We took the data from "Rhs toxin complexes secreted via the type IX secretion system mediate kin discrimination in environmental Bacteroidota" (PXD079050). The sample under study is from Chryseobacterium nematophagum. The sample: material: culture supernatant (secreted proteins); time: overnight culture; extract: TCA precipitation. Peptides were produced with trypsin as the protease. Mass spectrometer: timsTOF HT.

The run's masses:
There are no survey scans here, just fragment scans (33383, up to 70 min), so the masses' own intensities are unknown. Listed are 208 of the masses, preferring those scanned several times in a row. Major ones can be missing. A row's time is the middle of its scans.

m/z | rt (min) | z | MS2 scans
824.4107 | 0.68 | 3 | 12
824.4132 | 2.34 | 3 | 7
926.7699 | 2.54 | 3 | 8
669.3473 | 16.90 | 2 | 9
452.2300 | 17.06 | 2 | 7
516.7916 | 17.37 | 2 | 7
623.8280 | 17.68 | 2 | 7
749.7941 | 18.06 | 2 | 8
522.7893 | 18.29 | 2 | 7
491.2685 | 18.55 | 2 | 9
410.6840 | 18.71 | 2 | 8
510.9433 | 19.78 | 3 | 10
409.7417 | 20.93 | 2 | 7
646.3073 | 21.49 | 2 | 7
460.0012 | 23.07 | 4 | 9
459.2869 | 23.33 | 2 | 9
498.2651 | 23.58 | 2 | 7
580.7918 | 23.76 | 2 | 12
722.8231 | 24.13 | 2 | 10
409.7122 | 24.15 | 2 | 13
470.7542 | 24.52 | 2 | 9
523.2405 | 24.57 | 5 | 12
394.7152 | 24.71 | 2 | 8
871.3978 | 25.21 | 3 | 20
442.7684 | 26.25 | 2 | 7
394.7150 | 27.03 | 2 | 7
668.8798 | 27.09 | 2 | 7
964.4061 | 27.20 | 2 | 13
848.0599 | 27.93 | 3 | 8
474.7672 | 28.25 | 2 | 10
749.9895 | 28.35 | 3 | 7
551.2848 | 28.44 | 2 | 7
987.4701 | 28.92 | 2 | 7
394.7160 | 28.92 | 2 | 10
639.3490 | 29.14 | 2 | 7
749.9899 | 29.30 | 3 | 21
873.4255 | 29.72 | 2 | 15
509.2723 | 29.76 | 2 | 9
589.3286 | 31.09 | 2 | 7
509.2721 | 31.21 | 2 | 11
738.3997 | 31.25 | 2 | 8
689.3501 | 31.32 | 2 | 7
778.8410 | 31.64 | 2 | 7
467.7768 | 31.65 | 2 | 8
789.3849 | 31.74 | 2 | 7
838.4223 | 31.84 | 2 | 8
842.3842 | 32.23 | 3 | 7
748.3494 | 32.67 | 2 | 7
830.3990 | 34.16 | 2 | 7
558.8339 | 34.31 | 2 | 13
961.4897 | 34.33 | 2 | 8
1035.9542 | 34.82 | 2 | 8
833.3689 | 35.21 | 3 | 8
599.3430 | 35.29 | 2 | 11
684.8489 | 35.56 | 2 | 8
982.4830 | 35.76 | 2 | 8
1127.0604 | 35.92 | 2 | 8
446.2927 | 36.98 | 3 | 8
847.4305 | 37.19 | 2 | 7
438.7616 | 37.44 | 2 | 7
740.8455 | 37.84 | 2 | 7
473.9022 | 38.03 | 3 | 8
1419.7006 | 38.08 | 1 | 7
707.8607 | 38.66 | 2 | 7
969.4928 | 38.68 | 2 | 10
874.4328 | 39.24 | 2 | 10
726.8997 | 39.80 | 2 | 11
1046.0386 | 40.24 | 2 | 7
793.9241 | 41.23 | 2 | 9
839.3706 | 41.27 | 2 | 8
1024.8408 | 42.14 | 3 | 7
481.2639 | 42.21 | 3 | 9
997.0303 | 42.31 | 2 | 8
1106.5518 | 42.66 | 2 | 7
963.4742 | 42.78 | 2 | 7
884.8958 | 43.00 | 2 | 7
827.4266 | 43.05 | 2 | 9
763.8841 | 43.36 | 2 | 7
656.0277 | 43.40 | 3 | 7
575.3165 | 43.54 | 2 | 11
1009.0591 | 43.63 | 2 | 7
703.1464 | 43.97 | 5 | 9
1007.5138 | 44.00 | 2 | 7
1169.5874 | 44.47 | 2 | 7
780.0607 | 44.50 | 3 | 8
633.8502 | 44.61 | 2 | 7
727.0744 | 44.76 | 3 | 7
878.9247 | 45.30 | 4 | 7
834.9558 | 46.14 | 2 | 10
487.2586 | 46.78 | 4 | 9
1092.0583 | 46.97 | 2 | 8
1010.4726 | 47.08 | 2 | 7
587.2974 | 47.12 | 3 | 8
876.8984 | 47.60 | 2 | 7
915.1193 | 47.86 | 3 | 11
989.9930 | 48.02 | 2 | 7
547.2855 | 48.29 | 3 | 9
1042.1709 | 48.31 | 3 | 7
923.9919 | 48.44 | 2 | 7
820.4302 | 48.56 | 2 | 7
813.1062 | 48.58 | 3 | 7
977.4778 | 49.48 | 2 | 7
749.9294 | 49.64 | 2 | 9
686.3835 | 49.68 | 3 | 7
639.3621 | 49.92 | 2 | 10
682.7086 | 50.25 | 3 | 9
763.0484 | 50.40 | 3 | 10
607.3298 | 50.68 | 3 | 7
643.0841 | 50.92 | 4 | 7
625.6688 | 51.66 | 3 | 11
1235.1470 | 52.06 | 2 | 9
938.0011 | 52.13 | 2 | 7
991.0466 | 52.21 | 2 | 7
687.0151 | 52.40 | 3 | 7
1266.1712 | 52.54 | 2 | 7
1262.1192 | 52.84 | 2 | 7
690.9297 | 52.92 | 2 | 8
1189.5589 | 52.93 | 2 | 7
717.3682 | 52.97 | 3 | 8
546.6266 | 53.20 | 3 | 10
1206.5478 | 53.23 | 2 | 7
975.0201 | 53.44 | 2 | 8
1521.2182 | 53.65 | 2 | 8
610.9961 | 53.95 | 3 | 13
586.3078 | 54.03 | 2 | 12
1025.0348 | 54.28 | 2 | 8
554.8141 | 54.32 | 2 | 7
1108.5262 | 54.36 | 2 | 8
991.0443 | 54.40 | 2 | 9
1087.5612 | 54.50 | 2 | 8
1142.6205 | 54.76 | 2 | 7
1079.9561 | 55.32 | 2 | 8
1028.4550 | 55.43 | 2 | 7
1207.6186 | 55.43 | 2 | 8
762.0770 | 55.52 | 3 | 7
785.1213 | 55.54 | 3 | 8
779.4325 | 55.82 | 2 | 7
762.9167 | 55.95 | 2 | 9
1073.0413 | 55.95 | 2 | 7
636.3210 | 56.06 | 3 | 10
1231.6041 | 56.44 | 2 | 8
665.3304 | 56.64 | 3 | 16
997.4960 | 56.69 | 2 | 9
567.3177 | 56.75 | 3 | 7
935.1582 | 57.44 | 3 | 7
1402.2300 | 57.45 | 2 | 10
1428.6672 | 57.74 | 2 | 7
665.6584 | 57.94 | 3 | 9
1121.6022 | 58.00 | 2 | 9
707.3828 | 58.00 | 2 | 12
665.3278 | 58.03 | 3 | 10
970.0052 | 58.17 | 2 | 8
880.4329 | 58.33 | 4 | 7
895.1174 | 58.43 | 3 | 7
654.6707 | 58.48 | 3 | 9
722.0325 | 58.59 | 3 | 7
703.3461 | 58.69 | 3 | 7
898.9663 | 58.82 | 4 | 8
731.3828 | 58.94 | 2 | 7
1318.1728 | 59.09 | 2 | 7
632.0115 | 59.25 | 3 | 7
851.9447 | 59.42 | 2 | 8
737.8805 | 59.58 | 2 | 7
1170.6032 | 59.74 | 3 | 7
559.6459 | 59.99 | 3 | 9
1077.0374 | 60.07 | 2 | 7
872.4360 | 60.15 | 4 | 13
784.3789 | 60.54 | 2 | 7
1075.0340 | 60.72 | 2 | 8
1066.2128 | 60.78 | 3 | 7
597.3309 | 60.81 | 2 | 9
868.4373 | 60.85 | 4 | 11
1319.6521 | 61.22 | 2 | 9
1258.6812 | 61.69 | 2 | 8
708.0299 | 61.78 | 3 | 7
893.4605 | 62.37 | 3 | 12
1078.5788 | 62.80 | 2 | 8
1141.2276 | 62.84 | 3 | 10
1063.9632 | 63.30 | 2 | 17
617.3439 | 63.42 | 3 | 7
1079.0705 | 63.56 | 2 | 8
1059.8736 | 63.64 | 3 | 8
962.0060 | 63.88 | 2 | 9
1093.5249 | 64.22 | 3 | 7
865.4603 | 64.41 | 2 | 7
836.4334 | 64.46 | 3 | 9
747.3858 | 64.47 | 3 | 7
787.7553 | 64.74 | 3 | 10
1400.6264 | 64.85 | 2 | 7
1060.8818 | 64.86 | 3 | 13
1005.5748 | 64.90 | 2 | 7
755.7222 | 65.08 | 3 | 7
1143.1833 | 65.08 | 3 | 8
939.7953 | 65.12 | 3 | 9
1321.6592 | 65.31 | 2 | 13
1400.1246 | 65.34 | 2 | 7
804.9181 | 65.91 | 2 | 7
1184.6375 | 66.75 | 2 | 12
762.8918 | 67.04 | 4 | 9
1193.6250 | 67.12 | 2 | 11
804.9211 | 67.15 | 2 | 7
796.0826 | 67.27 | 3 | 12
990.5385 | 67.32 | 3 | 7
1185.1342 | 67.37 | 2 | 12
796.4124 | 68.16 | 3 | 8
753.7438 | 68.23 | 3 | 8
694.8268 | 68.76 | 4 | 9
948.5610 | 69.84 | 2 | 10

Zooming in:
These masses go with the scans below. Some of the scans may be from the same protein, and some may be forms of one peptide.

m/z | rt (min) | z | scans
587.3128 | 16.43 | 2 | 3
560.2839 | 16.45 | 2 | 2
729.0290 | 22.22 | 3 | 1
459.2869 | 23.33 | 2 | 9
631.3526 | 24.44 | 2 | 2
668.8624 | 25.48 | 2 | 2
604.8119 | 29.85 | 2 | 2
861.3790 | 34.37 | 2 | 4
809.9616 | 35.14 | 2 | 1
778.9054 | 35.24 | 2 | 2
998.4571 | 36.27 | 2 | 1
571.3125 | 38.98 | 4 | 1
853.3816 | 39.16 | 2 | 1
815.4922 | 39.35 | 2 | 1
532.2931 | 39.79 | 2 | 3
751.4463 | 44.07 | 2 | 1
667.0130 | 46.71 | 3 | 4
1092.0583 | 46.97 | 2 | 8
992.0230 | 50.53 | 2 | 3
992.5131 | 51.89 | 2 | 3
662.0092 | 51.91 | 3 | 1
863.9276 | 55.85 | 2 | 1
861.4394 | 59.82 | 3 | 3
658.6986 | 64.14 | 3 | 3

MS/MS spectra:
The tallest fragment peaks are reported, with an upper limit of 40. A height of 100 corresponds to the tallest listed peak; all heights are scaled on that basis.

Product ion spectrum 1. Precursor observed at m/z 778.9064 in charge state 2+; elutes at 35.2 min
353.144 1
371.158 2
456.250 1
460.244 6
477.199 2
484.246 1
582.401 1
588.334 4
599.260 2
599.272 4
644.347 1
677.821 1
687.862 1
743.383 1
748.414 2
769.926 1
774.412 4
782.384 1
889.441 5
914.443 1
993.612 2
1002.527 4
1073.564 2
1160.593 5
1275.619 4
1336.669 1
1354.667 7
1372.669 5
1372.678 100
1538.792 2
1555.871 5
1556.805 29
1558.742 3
Hits: {"AIPDSALDWKPSEK": "99%"}
From: Damage-inducible protein DinB (D1632_11055, A0A3M7LDP9)
Peaks accounted for: 371.16 PDSA internal, 460.24 y4, 484.25 b5, 588.33 y5, 599.27 PDSALD internal, 743.38 y13^2, 774.41 y6, 889.44 y7, 1002.53 y8, 1073.56 y9, 1160.59 y10, 1275.62 y11, 1354.67 y12-H2O, 1372.68 y12, 1556.81 prec

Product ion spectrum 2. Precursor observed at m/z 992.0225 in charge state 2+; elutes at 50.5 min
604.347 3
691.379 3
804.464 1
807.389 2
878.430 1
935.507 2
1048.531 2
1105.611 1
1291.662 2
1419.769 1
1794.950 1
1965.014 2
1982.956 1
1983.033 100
Hits: {"TSIFDKDAGIMLSPNFVK": "99%"}
From: Glyceraldehyde-3-phosphate dehydrogenase (gap, A0A3M7L5I1)
Peaks accounted for: 604.35 y5, 691.38 y6, 804.46 y7, 807.39 b7, 878.43 b8, 935.51 y8, 1048.53 b10, 1105.61 y10, 1419.77 y13, 1794.95 y16, 1983.03 prec

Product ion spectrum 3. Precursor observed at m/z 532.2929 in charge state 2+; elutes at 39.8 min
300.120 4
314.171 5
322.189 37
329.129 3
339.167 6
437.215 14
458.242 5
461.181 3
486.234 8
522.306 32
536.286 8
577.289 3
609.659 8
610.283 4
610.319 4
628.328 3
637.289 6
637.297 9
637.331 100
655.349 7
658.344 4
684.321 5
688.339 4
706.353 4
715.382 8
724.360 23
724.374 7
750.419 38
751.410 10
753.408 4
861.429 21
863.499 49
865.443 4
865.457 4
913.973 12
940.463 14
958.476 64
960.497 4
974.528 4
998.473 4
Hits: {"AELIDYAIR": "99%"}
From: DUF2795 domain-containing protein (D1631_03820, A0A3M7TC45)
Peaks accounted for: 314.17 b3, 522.31 y4, 637.33 y5, 750.42 y6, 863.50 y7, 974.53 y8-H2O

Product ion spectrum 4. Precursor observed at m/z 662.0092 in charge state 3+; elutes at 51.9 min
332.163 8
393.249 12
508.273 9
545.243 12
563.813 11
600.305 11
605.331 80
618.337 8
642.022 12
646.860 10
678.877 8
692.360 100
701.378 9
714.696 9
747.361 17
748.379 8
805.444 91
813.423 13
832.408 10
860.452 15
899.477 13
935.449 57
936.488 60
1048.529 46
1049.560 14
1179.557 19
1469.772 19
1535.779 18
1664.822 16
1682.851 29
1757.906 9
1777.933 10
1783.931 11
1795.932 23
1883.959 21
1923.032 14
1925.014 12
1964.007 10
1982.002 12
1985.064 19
Compared with scan 2, the neutral mass is about 0.98 Da heavier. Recurring here: that scan's b10. Shifted by that mass: scan 2's y5 to 605.33, y7 to 805.44, y8 to 936.49, y16 to 1795.93.
Hits: {"TSIFDKDAGIMLSPN[+0.9840]FVK": "98%"}
From: Glyceraldehyde-3-phosphate dehydrogenase (gap, A0A3M7L5I1)
Peaks accounted for: 332.16 MLS internal, 393.25 y3, 508.27 y4, 605.33 y5, 692.36 b6, 805.44 y7, 935.45 b9, 936.49 y8, 1048.53 b10, 1049.56 y9, 1179.56 b11, 1535.78 y14, 1664.82 y15-H2O, 1682.85 y15, 1777.93 y16-H2O, 1795.93 y16

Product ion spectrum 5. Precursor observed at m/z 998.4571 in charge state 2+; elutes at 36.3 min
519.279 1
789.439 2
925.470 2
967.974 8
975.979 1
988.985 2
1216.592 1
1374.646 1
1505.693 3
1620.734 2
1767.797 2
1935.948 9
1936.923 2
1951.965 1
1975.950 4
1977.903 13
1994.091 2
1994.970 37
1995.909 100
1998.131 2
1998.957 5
Hits: {"EVFDMGTYQYDKGDISK": "90%"}
From: Damage-inducible protein DinB (D1632_11055, A0A3M7LDP9)
Peaks accounted for: 519.28 y5, 925.47 y8, 1216.59 y10, 1374.65 y12, 1505.69 y13, 1620.73 y14, 1767.80 y15, 1995.91 prec

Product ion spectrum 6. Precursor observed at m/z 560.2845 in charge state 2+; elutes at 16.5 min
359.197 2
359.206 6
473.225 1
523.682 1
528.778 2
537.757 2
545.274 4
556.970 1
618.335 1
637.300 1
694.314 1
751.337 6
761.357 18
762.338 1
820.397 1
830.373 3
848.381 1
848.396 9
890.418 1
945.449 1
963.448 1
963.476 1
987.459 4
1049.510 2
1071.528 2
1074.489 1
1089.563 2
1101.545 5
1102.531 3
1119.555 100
Hits: {"NFINSNASPR": "90%"}
From: Peptidase C1A papain C-terminal domain-containing protein (D1632_06065, A0A3M7LCF9)
Peaks accounted for: 359.21 y3, 761.36 b7, 820.40 a8, 830.37 b8-H2O, 848.40 b8, 945.45 b9, 1119.56 prec

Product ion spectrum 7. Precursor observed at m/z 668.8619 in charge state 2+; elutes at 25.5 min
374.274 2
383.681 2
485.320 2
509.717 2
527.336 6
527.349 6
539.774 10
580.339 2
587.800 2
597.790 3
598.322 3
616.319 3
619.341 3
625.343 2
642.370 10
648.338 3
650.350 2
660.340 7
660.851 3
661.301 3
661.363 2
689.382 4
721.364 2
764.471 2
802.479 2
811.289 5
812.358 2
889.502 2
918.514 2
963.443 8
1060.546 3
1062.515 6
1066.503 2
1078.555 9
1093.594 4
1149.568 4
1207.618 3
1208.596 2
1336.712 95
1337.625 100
Hits: {"KDGFSLAEDVKK": "90%"}
From: DNA-binding response regulator (D1631_02335, A0A3M7LH95)
Peaks accounted for: 374.27 y3, 648.34 b6, 660.34 prec-NH3^2, 689.38 y6, 802.48 y7, 889.50 y8, 963.44 b9, 1062.52 b10, 1093.59 y10, 1336.71 prec

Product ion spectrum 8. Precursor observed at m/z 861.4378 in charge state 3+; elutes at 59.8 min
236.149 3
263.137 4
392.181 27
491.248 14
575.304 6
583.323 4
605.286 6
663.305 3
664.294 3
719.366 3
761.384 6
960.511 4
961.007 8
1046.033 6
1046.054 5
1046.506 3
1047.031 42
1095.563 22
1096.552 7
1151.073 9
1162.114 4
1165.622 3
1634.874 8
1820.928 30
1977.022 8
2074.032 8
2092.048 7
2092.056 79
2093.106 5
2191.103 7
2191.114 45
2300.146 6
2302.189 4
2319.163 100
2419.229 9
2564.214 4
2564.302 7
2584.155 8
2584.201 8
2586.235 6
Hits: unidentified
Several fragments fit a peptide of similar m/z: YVEVNGVGEINEISDKLFAEVEK [z=3] - 263.14 b2, 392.18 b3, 491.25 b4, 575.30 y5, 761.38 b7, 1820.93 y16, 1977.02 y18, 2319.16 y21

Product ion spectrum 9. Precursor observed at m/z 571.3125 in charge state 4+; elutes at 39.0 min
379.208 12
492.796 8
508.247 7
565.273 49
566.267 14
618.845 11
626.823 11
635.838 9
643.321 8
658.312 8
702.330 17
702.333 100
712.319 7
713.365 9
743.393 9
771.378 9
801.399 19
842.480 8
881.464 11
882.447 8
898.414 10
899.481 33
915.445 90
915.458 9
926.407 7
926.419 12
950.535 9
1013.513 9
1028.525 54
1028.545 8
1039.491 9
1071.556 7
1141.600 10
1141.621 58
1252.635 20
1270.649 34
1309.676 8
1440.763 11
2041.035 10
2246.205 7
Hits: {"KLLKDDEGLEIINVHGEGFR": "99%"}
From: DNA-binding response regulator (D1631_02335, A0A3M7LH95)
Peaks accounted for: 379.21 y3, 508.25 y4, 565.27 y5, 618.85 b11-H2O^2, 626.82 y11-H2O^2, 635.84 y11^2, 643.32 y17^3, 702.33 y6, 801.40 y7, 881.46 b8-H2O, 882.45 b8-NH3, 898.41 y8-NH3, 899.48 b8, 915.45 y8, 1028.53 y9, 1141.60 b10, 1141.62 y10, 1252.64 y11-H2O, 1270.65 y11, 1440.76 y13, 2041.04 y18

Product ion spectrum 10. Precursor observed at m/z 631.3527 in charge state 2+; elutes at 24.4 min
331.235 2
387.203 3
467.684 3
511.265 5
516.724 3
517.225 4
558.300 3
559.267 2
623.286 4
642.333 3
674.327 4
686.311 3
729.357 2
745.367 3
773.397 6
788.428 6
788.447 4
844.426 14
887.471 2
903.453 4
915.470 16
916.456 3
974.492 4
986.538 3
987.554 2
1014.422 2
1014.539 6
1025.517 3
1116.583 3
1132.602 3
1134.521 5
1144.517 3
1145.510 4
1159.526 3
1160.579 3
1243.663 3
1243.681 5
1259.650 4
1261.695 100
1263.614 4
Hits: {"GRAPEYVAAVTK": "99%"}
From: U32 family peptidase (D1631_01570, A0A3M7TBB5)
Peaks accounted for: 387.20 b7^2, 511.27 b5, 558.30 b11^2, 674.33 b6, 773.40 b7, 844.43 b8, 887.47 a9, 915.47 b9, 1014.54 b10, 1261.70 prec

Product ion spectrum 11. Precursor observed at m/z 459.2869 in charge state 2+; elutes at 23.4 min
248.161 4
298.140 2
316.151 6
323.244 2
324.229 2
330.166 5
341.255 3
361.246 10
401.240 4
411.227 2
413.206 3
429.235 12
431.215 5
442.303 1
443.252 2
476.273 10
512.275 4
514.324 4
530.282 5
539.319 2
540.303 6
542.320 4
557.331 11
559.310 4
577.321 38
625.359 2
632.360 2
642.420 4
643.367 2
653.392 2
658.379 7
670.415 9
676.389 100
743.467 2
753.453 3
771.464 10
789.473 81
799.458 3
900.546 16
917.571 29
Hits: no peptide assigned

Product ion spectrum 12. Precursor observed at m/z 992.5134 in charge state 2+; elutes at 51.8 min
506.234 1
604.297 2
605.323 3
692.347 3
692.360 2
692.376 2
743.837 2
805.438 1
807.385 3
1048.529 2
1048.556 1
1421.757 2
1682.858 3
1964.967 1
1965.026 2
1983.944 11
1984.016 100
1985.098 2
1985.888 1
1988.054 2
The same neutral mass as scan 4, at another charge and at about the same time. Shared peaks include scan 4's b6, b10, y5, y7 and y15.
Hits: {"TSIFDKDAGIMLSPN[+0.9840]FVK": "70%", "other": "30%"}
From: Glyceraldehyde-3-phosphate dehydrogenase (gap, A0A3M7L5I1), if the peptide is right
Peaks accounted for: 605.32 y5, 692.36 b6, 805.44 y7, 807.39 b7, 1048.53 b10, 1682.86 y15, 1984.02 prec

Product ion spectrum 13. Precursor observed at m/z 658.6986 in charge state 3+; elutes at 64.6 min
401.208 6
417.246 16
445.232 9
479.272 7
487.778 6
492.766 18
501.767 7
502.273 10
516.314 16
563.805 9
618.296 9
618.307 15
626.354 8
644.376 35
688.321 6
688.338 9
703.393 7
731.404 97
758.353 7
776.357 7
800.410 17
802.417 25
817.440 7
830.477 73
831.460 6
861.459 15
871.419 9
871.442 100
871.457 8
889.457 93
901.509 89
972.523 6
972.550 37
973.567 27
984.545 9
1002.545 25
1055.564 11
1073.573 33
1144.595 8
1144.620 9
Hits: {"GFRGEALASIAAVSQVELR": "99%"}
From: DNA mismatch repair protein MutL (mutL, A0A3M7TCA0)
Peaks accounted for: 417.25 y3, 445.23 b9^2, 492.77 b10-H2O^2, 501.77 b10^2, 516.31 y4, 563.81 b12-H2O^2, 618.30 b6, 626.35 y5-H2O, 644.38 y5, 731.40 y6, 802.42 b8, 830.48 y7, 861.46 a9, 871.44 b9-H2O, 889.46 b9, 901.51 y8, 972.55 y9, 984.55 b10-H2O, 1002.55 b10, 1055.56 b11-H2O, 1073.57 b11, 1144.62 b12

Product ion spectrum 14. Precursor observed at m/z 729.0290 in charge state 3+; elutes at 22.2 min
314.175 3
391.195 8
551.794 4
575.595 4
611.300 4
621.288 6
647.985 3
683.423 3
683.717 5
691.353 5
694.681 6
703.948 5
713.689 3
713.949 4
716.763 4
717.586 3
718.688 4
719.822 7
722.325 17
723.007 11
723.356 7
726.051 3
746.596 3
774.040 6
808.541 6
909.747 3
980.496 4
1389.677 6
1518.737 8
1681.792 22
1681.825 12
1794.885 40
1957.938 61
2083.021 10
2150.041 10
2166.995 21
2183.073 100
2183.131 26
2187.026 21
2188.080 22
Hits: {"NLYLYEGTEHKHEAQQPK": "90%"}
From: Large ribosomal subunit protein uL13 (rplM, A0A3M7L632)
Peaks accounted for: 391.20 b3, 551.79 y9^2, 723.36 prec-NH3^3, 1389.68 y12, 1518.74 y13, 1681.79 y14, 1794.89 y15, 1957.94 y16

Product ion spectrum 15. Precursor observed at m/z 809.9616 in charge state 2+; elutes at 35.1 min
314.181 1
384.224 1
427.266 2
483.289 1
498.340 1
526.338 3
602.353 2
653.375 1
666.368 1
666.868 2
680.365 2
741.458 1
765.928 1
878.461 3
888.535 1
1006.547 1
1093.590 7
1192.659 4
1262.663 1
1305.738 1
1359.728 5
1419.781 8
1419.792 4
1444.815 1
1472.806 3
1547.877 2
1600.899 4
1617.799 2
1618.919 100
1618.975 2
Hits: {"AKNIVSKFEENVLK": "99%"}
From: Damage-inducible protein DinB (D1632_11055, A0A3M7LDP9)
Peaks accounted for: 314.18 b3, 427.27 b4, 498.34 a5, 526.34 b5, 602.35 y5, 653.38 y11^2, 680.37 b12^2, 741.46 b7, 765.93 y13-NH3^2, 878.46 y7, 888.54 b8, 1006.55 y8, 1093.59 y9, 1192.66 y10, 1305.74 y11, 1359.73 b12, 1419.78 y12, 1444.82 a13, 1472.81 b13, 1547.88 y13, 1618.92 prec

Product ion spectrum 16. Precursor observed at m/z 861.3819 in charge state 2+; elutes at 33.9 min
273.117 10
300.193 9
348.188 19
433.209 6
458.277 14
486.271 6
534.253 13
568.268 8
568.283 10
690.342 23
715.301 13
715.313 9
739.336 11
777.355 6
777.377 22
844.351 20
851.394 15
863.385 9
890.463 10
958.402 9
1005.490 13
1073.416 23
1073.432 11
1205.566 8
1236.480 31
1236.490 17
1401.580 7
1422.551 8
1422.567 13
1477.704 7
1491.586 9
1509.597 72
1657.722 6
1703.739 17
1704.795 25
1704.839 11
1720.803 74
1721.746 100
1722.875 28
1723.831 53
Hits: {"LVSWYDNEM[+15.9949]GYSNK": "99%"}
From: Glyceraldehyde-3-phosphate dehydrogenase (gap, A0A3M7L5I1)
Peaks accounted for: 300.19 b3, 348.19 y3, 458.28 a4, 486.27 b4, 568.27 y5, 715.31 y6, 844.35 y7, 958.40 y8, 1073.42 y9, 1236.48 y10, 1422.57 y11, 1491.59 y12-H2O, 1509.60 y12, 1721.75 prec

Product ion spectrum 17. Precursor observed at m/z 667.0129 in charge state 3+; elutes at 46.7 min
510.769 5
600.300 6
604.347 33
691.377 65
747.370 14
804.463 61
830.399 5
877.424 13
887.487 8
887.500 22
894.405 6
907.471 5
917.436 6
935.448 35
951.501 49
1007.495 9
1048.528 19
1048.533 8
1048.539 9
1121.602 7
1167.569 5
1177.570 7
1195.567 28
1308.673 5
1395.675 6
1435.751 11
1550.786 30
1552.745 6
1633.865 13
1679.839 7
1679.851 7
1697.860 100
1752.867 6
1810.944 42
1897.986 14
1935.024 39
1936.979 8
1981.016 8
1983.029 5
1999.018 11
Compared with scan 2, this peptide measures about 15.99 Da heavier. Shared peaks include that scan's b10, y5, y6 and y7. Moved by the same mass: that scan's y8 to 951.50, y10 to 1121.60, y13 to 1435.75, y16 to 1810.94.
Hits: {"TSIFDKDAGIM[+15.9949]LSPNFVK": "99%"}
From: Glyceraldehyde-3-phosphate dehydrogenase (gap, A0A3M7L5I1)
Peaks accounted for: 604.35 y5, 691.38 y6, 804.46 y7, 877.42 b16^2, 887.50 y8-CH4SO, 917.44 b9-H2O, 935.45 b9, 951.50 y8, 1048.53 b10, 1121.60 y10, 1167.57 a11, 1195.57 b11, 1395.68 b13, 1435.75 y13, 1550.79 y14, 1633.87 y15-CH4SO, 1679.85 y15-H2O, 1697.86 y15, 1810.94 y16, 1897.99 y17, 1999.02 prec

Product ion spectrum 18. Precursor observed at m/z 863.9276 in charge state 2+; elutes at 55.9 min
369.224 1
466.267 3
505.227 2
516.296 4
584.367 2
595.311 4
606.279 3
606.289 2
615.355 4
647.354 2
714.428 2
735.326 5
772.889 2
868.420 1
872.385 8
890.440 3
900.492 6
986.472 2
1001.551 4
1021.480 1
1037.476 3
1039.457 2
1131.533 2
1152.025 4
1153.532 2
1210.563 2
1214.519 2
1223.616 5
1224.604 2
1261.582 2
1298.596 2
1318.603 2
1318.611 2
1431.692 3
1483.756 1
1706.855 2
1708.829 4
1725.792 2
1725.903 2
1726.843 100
Hits: {"[-17.0265]-QALLGEFLHESENTR": "99%"}
From: Damage-inducible protein DinB (D1632_11055, A0A3M7LDP9)
Peaks accounted for: 466.27 b5, 595.31 b6, 606.29 y5, 735.33 y6, 772.89 y13^2, 872.39 y7, 1261.58 y10, 1318.60 y11, 1431.69 y12, 1726.84 prec

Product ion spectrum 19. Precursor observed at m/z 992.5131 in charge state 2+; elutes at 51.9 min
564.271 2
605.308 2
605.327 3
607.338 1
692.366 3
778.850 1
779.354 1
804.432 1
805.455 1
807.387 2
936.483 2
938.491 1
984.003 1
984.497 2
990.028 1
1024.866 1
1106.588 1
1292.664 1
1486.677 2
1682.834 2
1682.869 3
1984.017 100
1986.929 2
Same neutral mass as scan 4, in a different charge state and at about the same time. Shared peaks include that scan's b6, y5, y7, y8 and y15.
Hits: {"TSIFDKDAGIMLSPN[+0.9840]FVK": "80%", "other": "20%"}
From: Glyceraldehyde-3-phosphate dehydrogenase (gap, A0A3M7L5I1), if the peptide is right
Peaks accounted for: 564.27 b5, 605.33 y5, 692.37 b6, 805.46 y7, 807.39 b7, 936.48 y8, 984.00 prec-NH3^2, 984.50 prec-NH3^2 isotope, 1106.59 y10, 1292.66 b12, 1682.83 y15, 1984.02 prec

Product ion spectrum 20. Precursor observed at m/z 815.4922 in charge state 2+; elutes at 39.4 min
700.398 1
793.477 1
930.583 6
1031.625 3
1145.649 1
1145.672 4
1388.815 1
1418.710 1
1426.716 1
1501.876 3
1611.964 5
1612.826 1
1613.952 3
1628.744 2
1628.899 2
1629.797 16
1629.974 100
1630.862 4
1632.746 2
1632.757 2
Hits: {"KIDKNTPIIFLTAR": "90%"}
From: DNA-binding response regulator (D1631_02335, A0A3M7LH95)
Peaks accounted for: 700.40 b6, 930.58 y8, 1031.63 y9, 1145.67 y10, 1388.82 y12, 1501.88 y13, 1629.97 prec

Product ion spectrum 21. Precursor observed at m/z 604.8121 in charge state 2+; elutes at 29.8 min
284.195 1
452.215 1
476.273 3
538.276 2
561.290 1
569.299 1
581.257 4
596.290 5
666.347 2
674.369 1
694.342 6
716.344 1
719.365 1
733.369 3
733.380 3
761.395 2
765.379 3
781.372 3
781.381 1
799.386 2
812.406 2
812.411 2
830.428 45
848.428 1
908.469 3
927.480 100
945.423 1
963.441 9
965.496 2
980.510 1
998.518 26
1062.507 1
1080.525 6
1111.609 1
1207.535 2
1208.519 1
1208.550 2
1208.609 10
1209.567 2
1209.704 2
Compared with scan 7, the neutral mass is about 128.10 Da lighter. Shared peaks include that scan's b9 and b10. Shifted by that mass: scan 7's y6 to 561.29 (y5 here), y7 to 674.37 (y6 here), y8 to 761.40 (y7 here), y10 to 965.50 (y9 here).
Hits: {"KDGFSLAEDVK": "90%"}
From: DNA-binding response regulator (D1631_02335, A0A3M7LH95)
Peaks accounted for: 561.29 y5, 596.29 prec-NH3^2, 674.37 y6, 719.37 b7, 761.40 y7, 848.43 b8, 908.47 y8, 945.42 b9-H2O, 963.44 b9, 965.50 y9, 1062.51 b10, 1080.53 y10, 1208.61 prec

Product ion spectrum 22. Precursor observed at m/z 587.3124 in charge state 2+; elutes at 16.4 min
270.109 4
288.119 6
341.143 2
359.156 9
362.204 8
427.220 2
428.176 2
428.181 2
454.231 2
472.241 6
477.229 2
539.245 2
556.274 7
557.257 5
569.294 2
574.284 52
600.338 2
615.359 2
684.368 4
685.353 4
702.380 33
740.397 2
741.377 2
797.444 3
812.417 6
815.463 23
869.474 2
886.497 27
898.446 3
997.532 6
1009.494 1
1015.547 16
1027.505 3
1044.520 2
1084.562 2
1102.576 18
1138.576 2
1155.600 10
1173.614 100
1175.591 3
Hits: unassigned

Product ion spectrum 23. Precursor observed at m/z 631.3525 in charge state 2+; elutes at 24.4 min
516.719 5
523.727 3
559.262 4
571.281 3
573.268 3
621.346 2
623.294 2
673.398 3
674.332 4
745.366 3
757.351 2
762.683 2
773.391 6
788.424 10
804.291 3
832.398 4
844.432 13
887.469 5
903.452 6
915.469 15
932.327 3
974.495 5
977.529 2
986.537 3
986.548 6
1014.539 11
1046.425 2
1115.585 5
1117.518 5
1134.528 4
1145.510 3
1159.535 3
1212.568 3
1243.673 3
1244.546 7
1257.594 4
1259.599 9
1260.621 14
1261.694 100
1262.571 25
The same precursor as scan 10 and at about the same time. Shared peaks include scan 10's b6, b7, b8, b9 and b10.
Hits: {"GRAPEYVAAVTK": "99%"}
From: U32 family peptidase (D1631_01570, A0A3M7TBB5)
Peaks accounted for: 674.33 b6, 773.39 b7, 844.43 b8, 887.47 a9, 915.47 b9, 977.53 y9, 986.55 a10, 1014.54 b10, 1115.59 b11, 1261.69 prec

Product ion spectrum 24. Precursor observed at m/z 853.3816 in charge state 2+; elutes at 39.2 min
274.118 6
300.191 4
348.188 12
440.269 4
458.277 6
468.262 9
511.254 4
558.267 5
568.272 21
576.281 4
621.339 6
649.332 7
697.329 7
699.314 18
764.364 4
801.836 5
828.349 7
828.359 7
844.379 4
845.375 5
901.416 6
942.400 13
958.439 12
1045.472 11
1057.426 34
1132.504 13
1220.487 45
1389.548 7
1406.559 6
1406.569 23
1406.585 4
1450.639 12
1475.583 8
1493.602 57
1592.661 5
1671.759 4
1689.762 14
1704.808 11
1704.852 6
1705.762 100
Compared with scan 16, the neutral mass is about 16.00 Da lighter. Shared peaks include that scan's b3, y3 and y5. Shifted by that mass: that scan's y6 to 699.31, y7 to 828.36, y8 to 942.40, y9 to 1057.43, y10 to 1220.49.
Hits: {"LVSWYDNEMGYSNK": "99%"}
From: Glyceraldehyde-3-phosphate dehydrogenase (gap, A0A3M7L5I1)
Peaks accounted for: 274.12 SW internal, 300.19 b3, 348.19 y3, 468.26 b4-H2O, 511.25 y4, 568.27 y5, 621.34 a5, 649.33 b5, 699.31 y6, 764.36 b6, 828.36 y7, 844.38 prec-H2O^2, 942.40 y8, 1057.43 y9, 1220.49 y10, 1389.55 y11-NH3, 1406.57 y11, 1475.58 y12-H2O, 1493.60 y12, 1592.66 y13, 1705.76 prec

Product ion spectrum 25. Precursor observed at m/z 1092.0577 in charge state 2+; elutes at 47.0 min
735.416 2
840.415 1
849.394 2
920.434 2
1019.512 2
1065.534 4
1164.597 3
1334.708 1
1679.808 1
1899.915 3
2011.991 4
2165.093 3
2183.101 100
Hits: {"GILGYTEDAVVSQDFIGDKR": "90%"}
From: Glyceraldehyde-3-phosphate dehydrogenase (gap, A0A3M7L5I1)
Peaks accounted for: 735.42 y6, 840.42 y15^2, 849.39 b8, 920.43 b9, 1019.51 b10, 1065.53 y9, 1164.60 y10, 1334.71 y12, 1679.81 y15, 1899.92 y17, 2183.10 prec

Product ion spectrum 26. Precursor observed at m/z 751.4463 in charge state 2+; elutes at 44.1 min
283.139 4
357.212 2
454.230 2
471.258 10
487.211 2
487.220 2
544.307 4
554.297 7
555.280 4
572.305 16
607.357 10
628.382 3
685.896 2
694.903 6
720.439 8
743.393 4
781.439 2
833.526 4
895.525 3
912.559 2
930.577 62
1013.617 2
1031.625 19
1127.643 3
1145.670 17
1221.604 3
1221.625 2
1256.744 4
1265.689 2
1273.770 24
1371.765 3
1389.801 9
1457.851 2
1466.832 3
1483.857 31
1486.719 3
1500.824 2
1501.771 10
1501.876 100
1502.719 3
Compared with scan 20, this peptide measures about 128.09 Da lighter. Recurring here: that scan's y8, y9 and y10. Moved by the same mass: scan 20's b6 to 572.31 (b5 here).
Hits: {"IDKNTPIIFLTAR": "99%"}
From: DNA-binding response regulator (D1631_02335, A0A3M7LH95)
Peaks accounted for: 357.21 b3, 454.23 b4-NH3, 471.26 b4, 544.31 a5, 554.30 b5-H2O, 555.28 b5-NH3, 572.31 b5, 607.36 y5, 628.38 y11-H2O^2, 685.90 y12-H2O^2, 694.90 y12^2, 720.44 y6, 833.53 y7, 895.53 b8, 912.56 y8-H2O, 930.58 y8, 1013.62 y9-H2O, 1031.63 y9, 1145.67 y10, 1273.77 y11, 1371.77 y12-NH3, 1501.88 prec

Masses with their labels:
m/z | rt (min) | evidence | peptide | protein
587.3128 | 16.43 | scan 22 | not assigned | -
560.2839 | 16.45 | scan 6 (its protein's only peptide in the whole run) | NFINSNASPR | Peptidase C1A papain C-terminal domain-containing protein (A0A3M7LCF9) (rests on one peptide)
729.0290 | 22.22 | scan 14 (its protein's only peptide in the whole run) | NLYLYEGTEHKHEAQQPK | rplM (rests on one peptide)
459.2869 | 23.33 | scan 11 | not assigned | -
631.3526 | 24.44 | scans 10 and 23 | GRAPEYVAAVTK | U32 family peptidase (A0A3M7TBB5)
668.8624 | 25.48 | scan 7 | KDGFSLAEDVKK | DNA-binding response regulator (A0A3M7LH95)
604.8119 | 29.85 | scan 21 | KDGFSLAEDVK | DNA-binding response regulator (A0A3M7LH95)
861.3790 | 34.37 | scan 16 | LVSWYDNEM[+15.9949]GYSNK | gap
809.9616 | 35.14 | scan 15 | AKNIVSKFEENVLK | Damage-inducible protein DinB (A0A3M7LDP9)
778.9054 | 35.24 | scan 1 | AIPDSALDWKPSEK | Damage-inducible protein DinB (A0A3M7LDP9)
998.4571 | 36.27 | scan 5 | EVFDMGTYQYDKGDISK | Damage-inducible protein DinB (A0A3M7LDP9)
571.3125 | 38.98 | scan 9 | KLLKDDEGLEIINVHGEGFR | DNA-binding response regulator (A0A3M7LH95)
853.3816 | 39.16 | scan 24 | LVSWYDNEMGYSNK | gap
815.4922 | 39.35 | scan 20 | KIDKNTPIIFLTAR | DNA-binding response regulator (A0A3M7LH95)
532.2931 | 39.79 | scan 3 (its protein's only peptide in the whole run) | AELIDYAIR | DUF2795 domain-containing protein (A0A3M7TC45) (rests on one peptide)
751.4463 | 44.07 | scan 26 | IDKNTPIIFLTAR | DNA-binding response regulator (A0A3M7LH95)
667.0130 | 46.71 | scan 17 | TSIFDKDAGIM[+15.9949]LSPNFVK | gap
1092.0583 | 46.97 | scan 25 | GILGYTEDAVVSQDFIGDKR | gap
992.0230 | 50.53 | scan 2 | TSIFDKDAGIMLSPNFVK | gap
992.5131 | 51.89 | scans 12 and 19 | TSIFDKDAGIMLSPN[+0.9840]FVK (uncertain) | gap, if the peptide is right
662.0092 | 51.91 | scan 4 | TSIFDKDAGIMLSPN[+0.9840]FVK | gap
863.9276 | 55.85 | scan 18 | [-17.0265]-QALLGEFLHESENTR | Damage-inducible protein DinB (A0A3M7LDP9)
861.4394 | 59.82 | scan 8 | not assigned | -
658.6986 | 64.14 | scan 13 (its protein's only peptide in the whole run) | GFRGEALASIAAVSQVELR | mutL (rests on one peptide)

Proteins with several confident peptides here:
- Scans 1, 5, 15 and 18: 4 peptides of Damage-inducible protein DinB (D1632_11055, A0A3M7LDP9). These scans cover residues 4-18, 23-36 and 61-91 of its 165 residues.
- Scans 2, 4, 16, 17, 24 and 25: 3 peptides of Glyceraldehyde-3-phosphate dehydrogenase (gap, A0A3M7L5I1). These scans cover residues 272-323 of its 334 residues. Scans 12 and 19 may belong here too.
- Scans 7, 9, 20, 21 and 26: 5 peptides of DNA-binding response regulator (D1631_02335, A0A3M7LH95). These scans cover residues 59-83 and 204-223 of its 228 residues.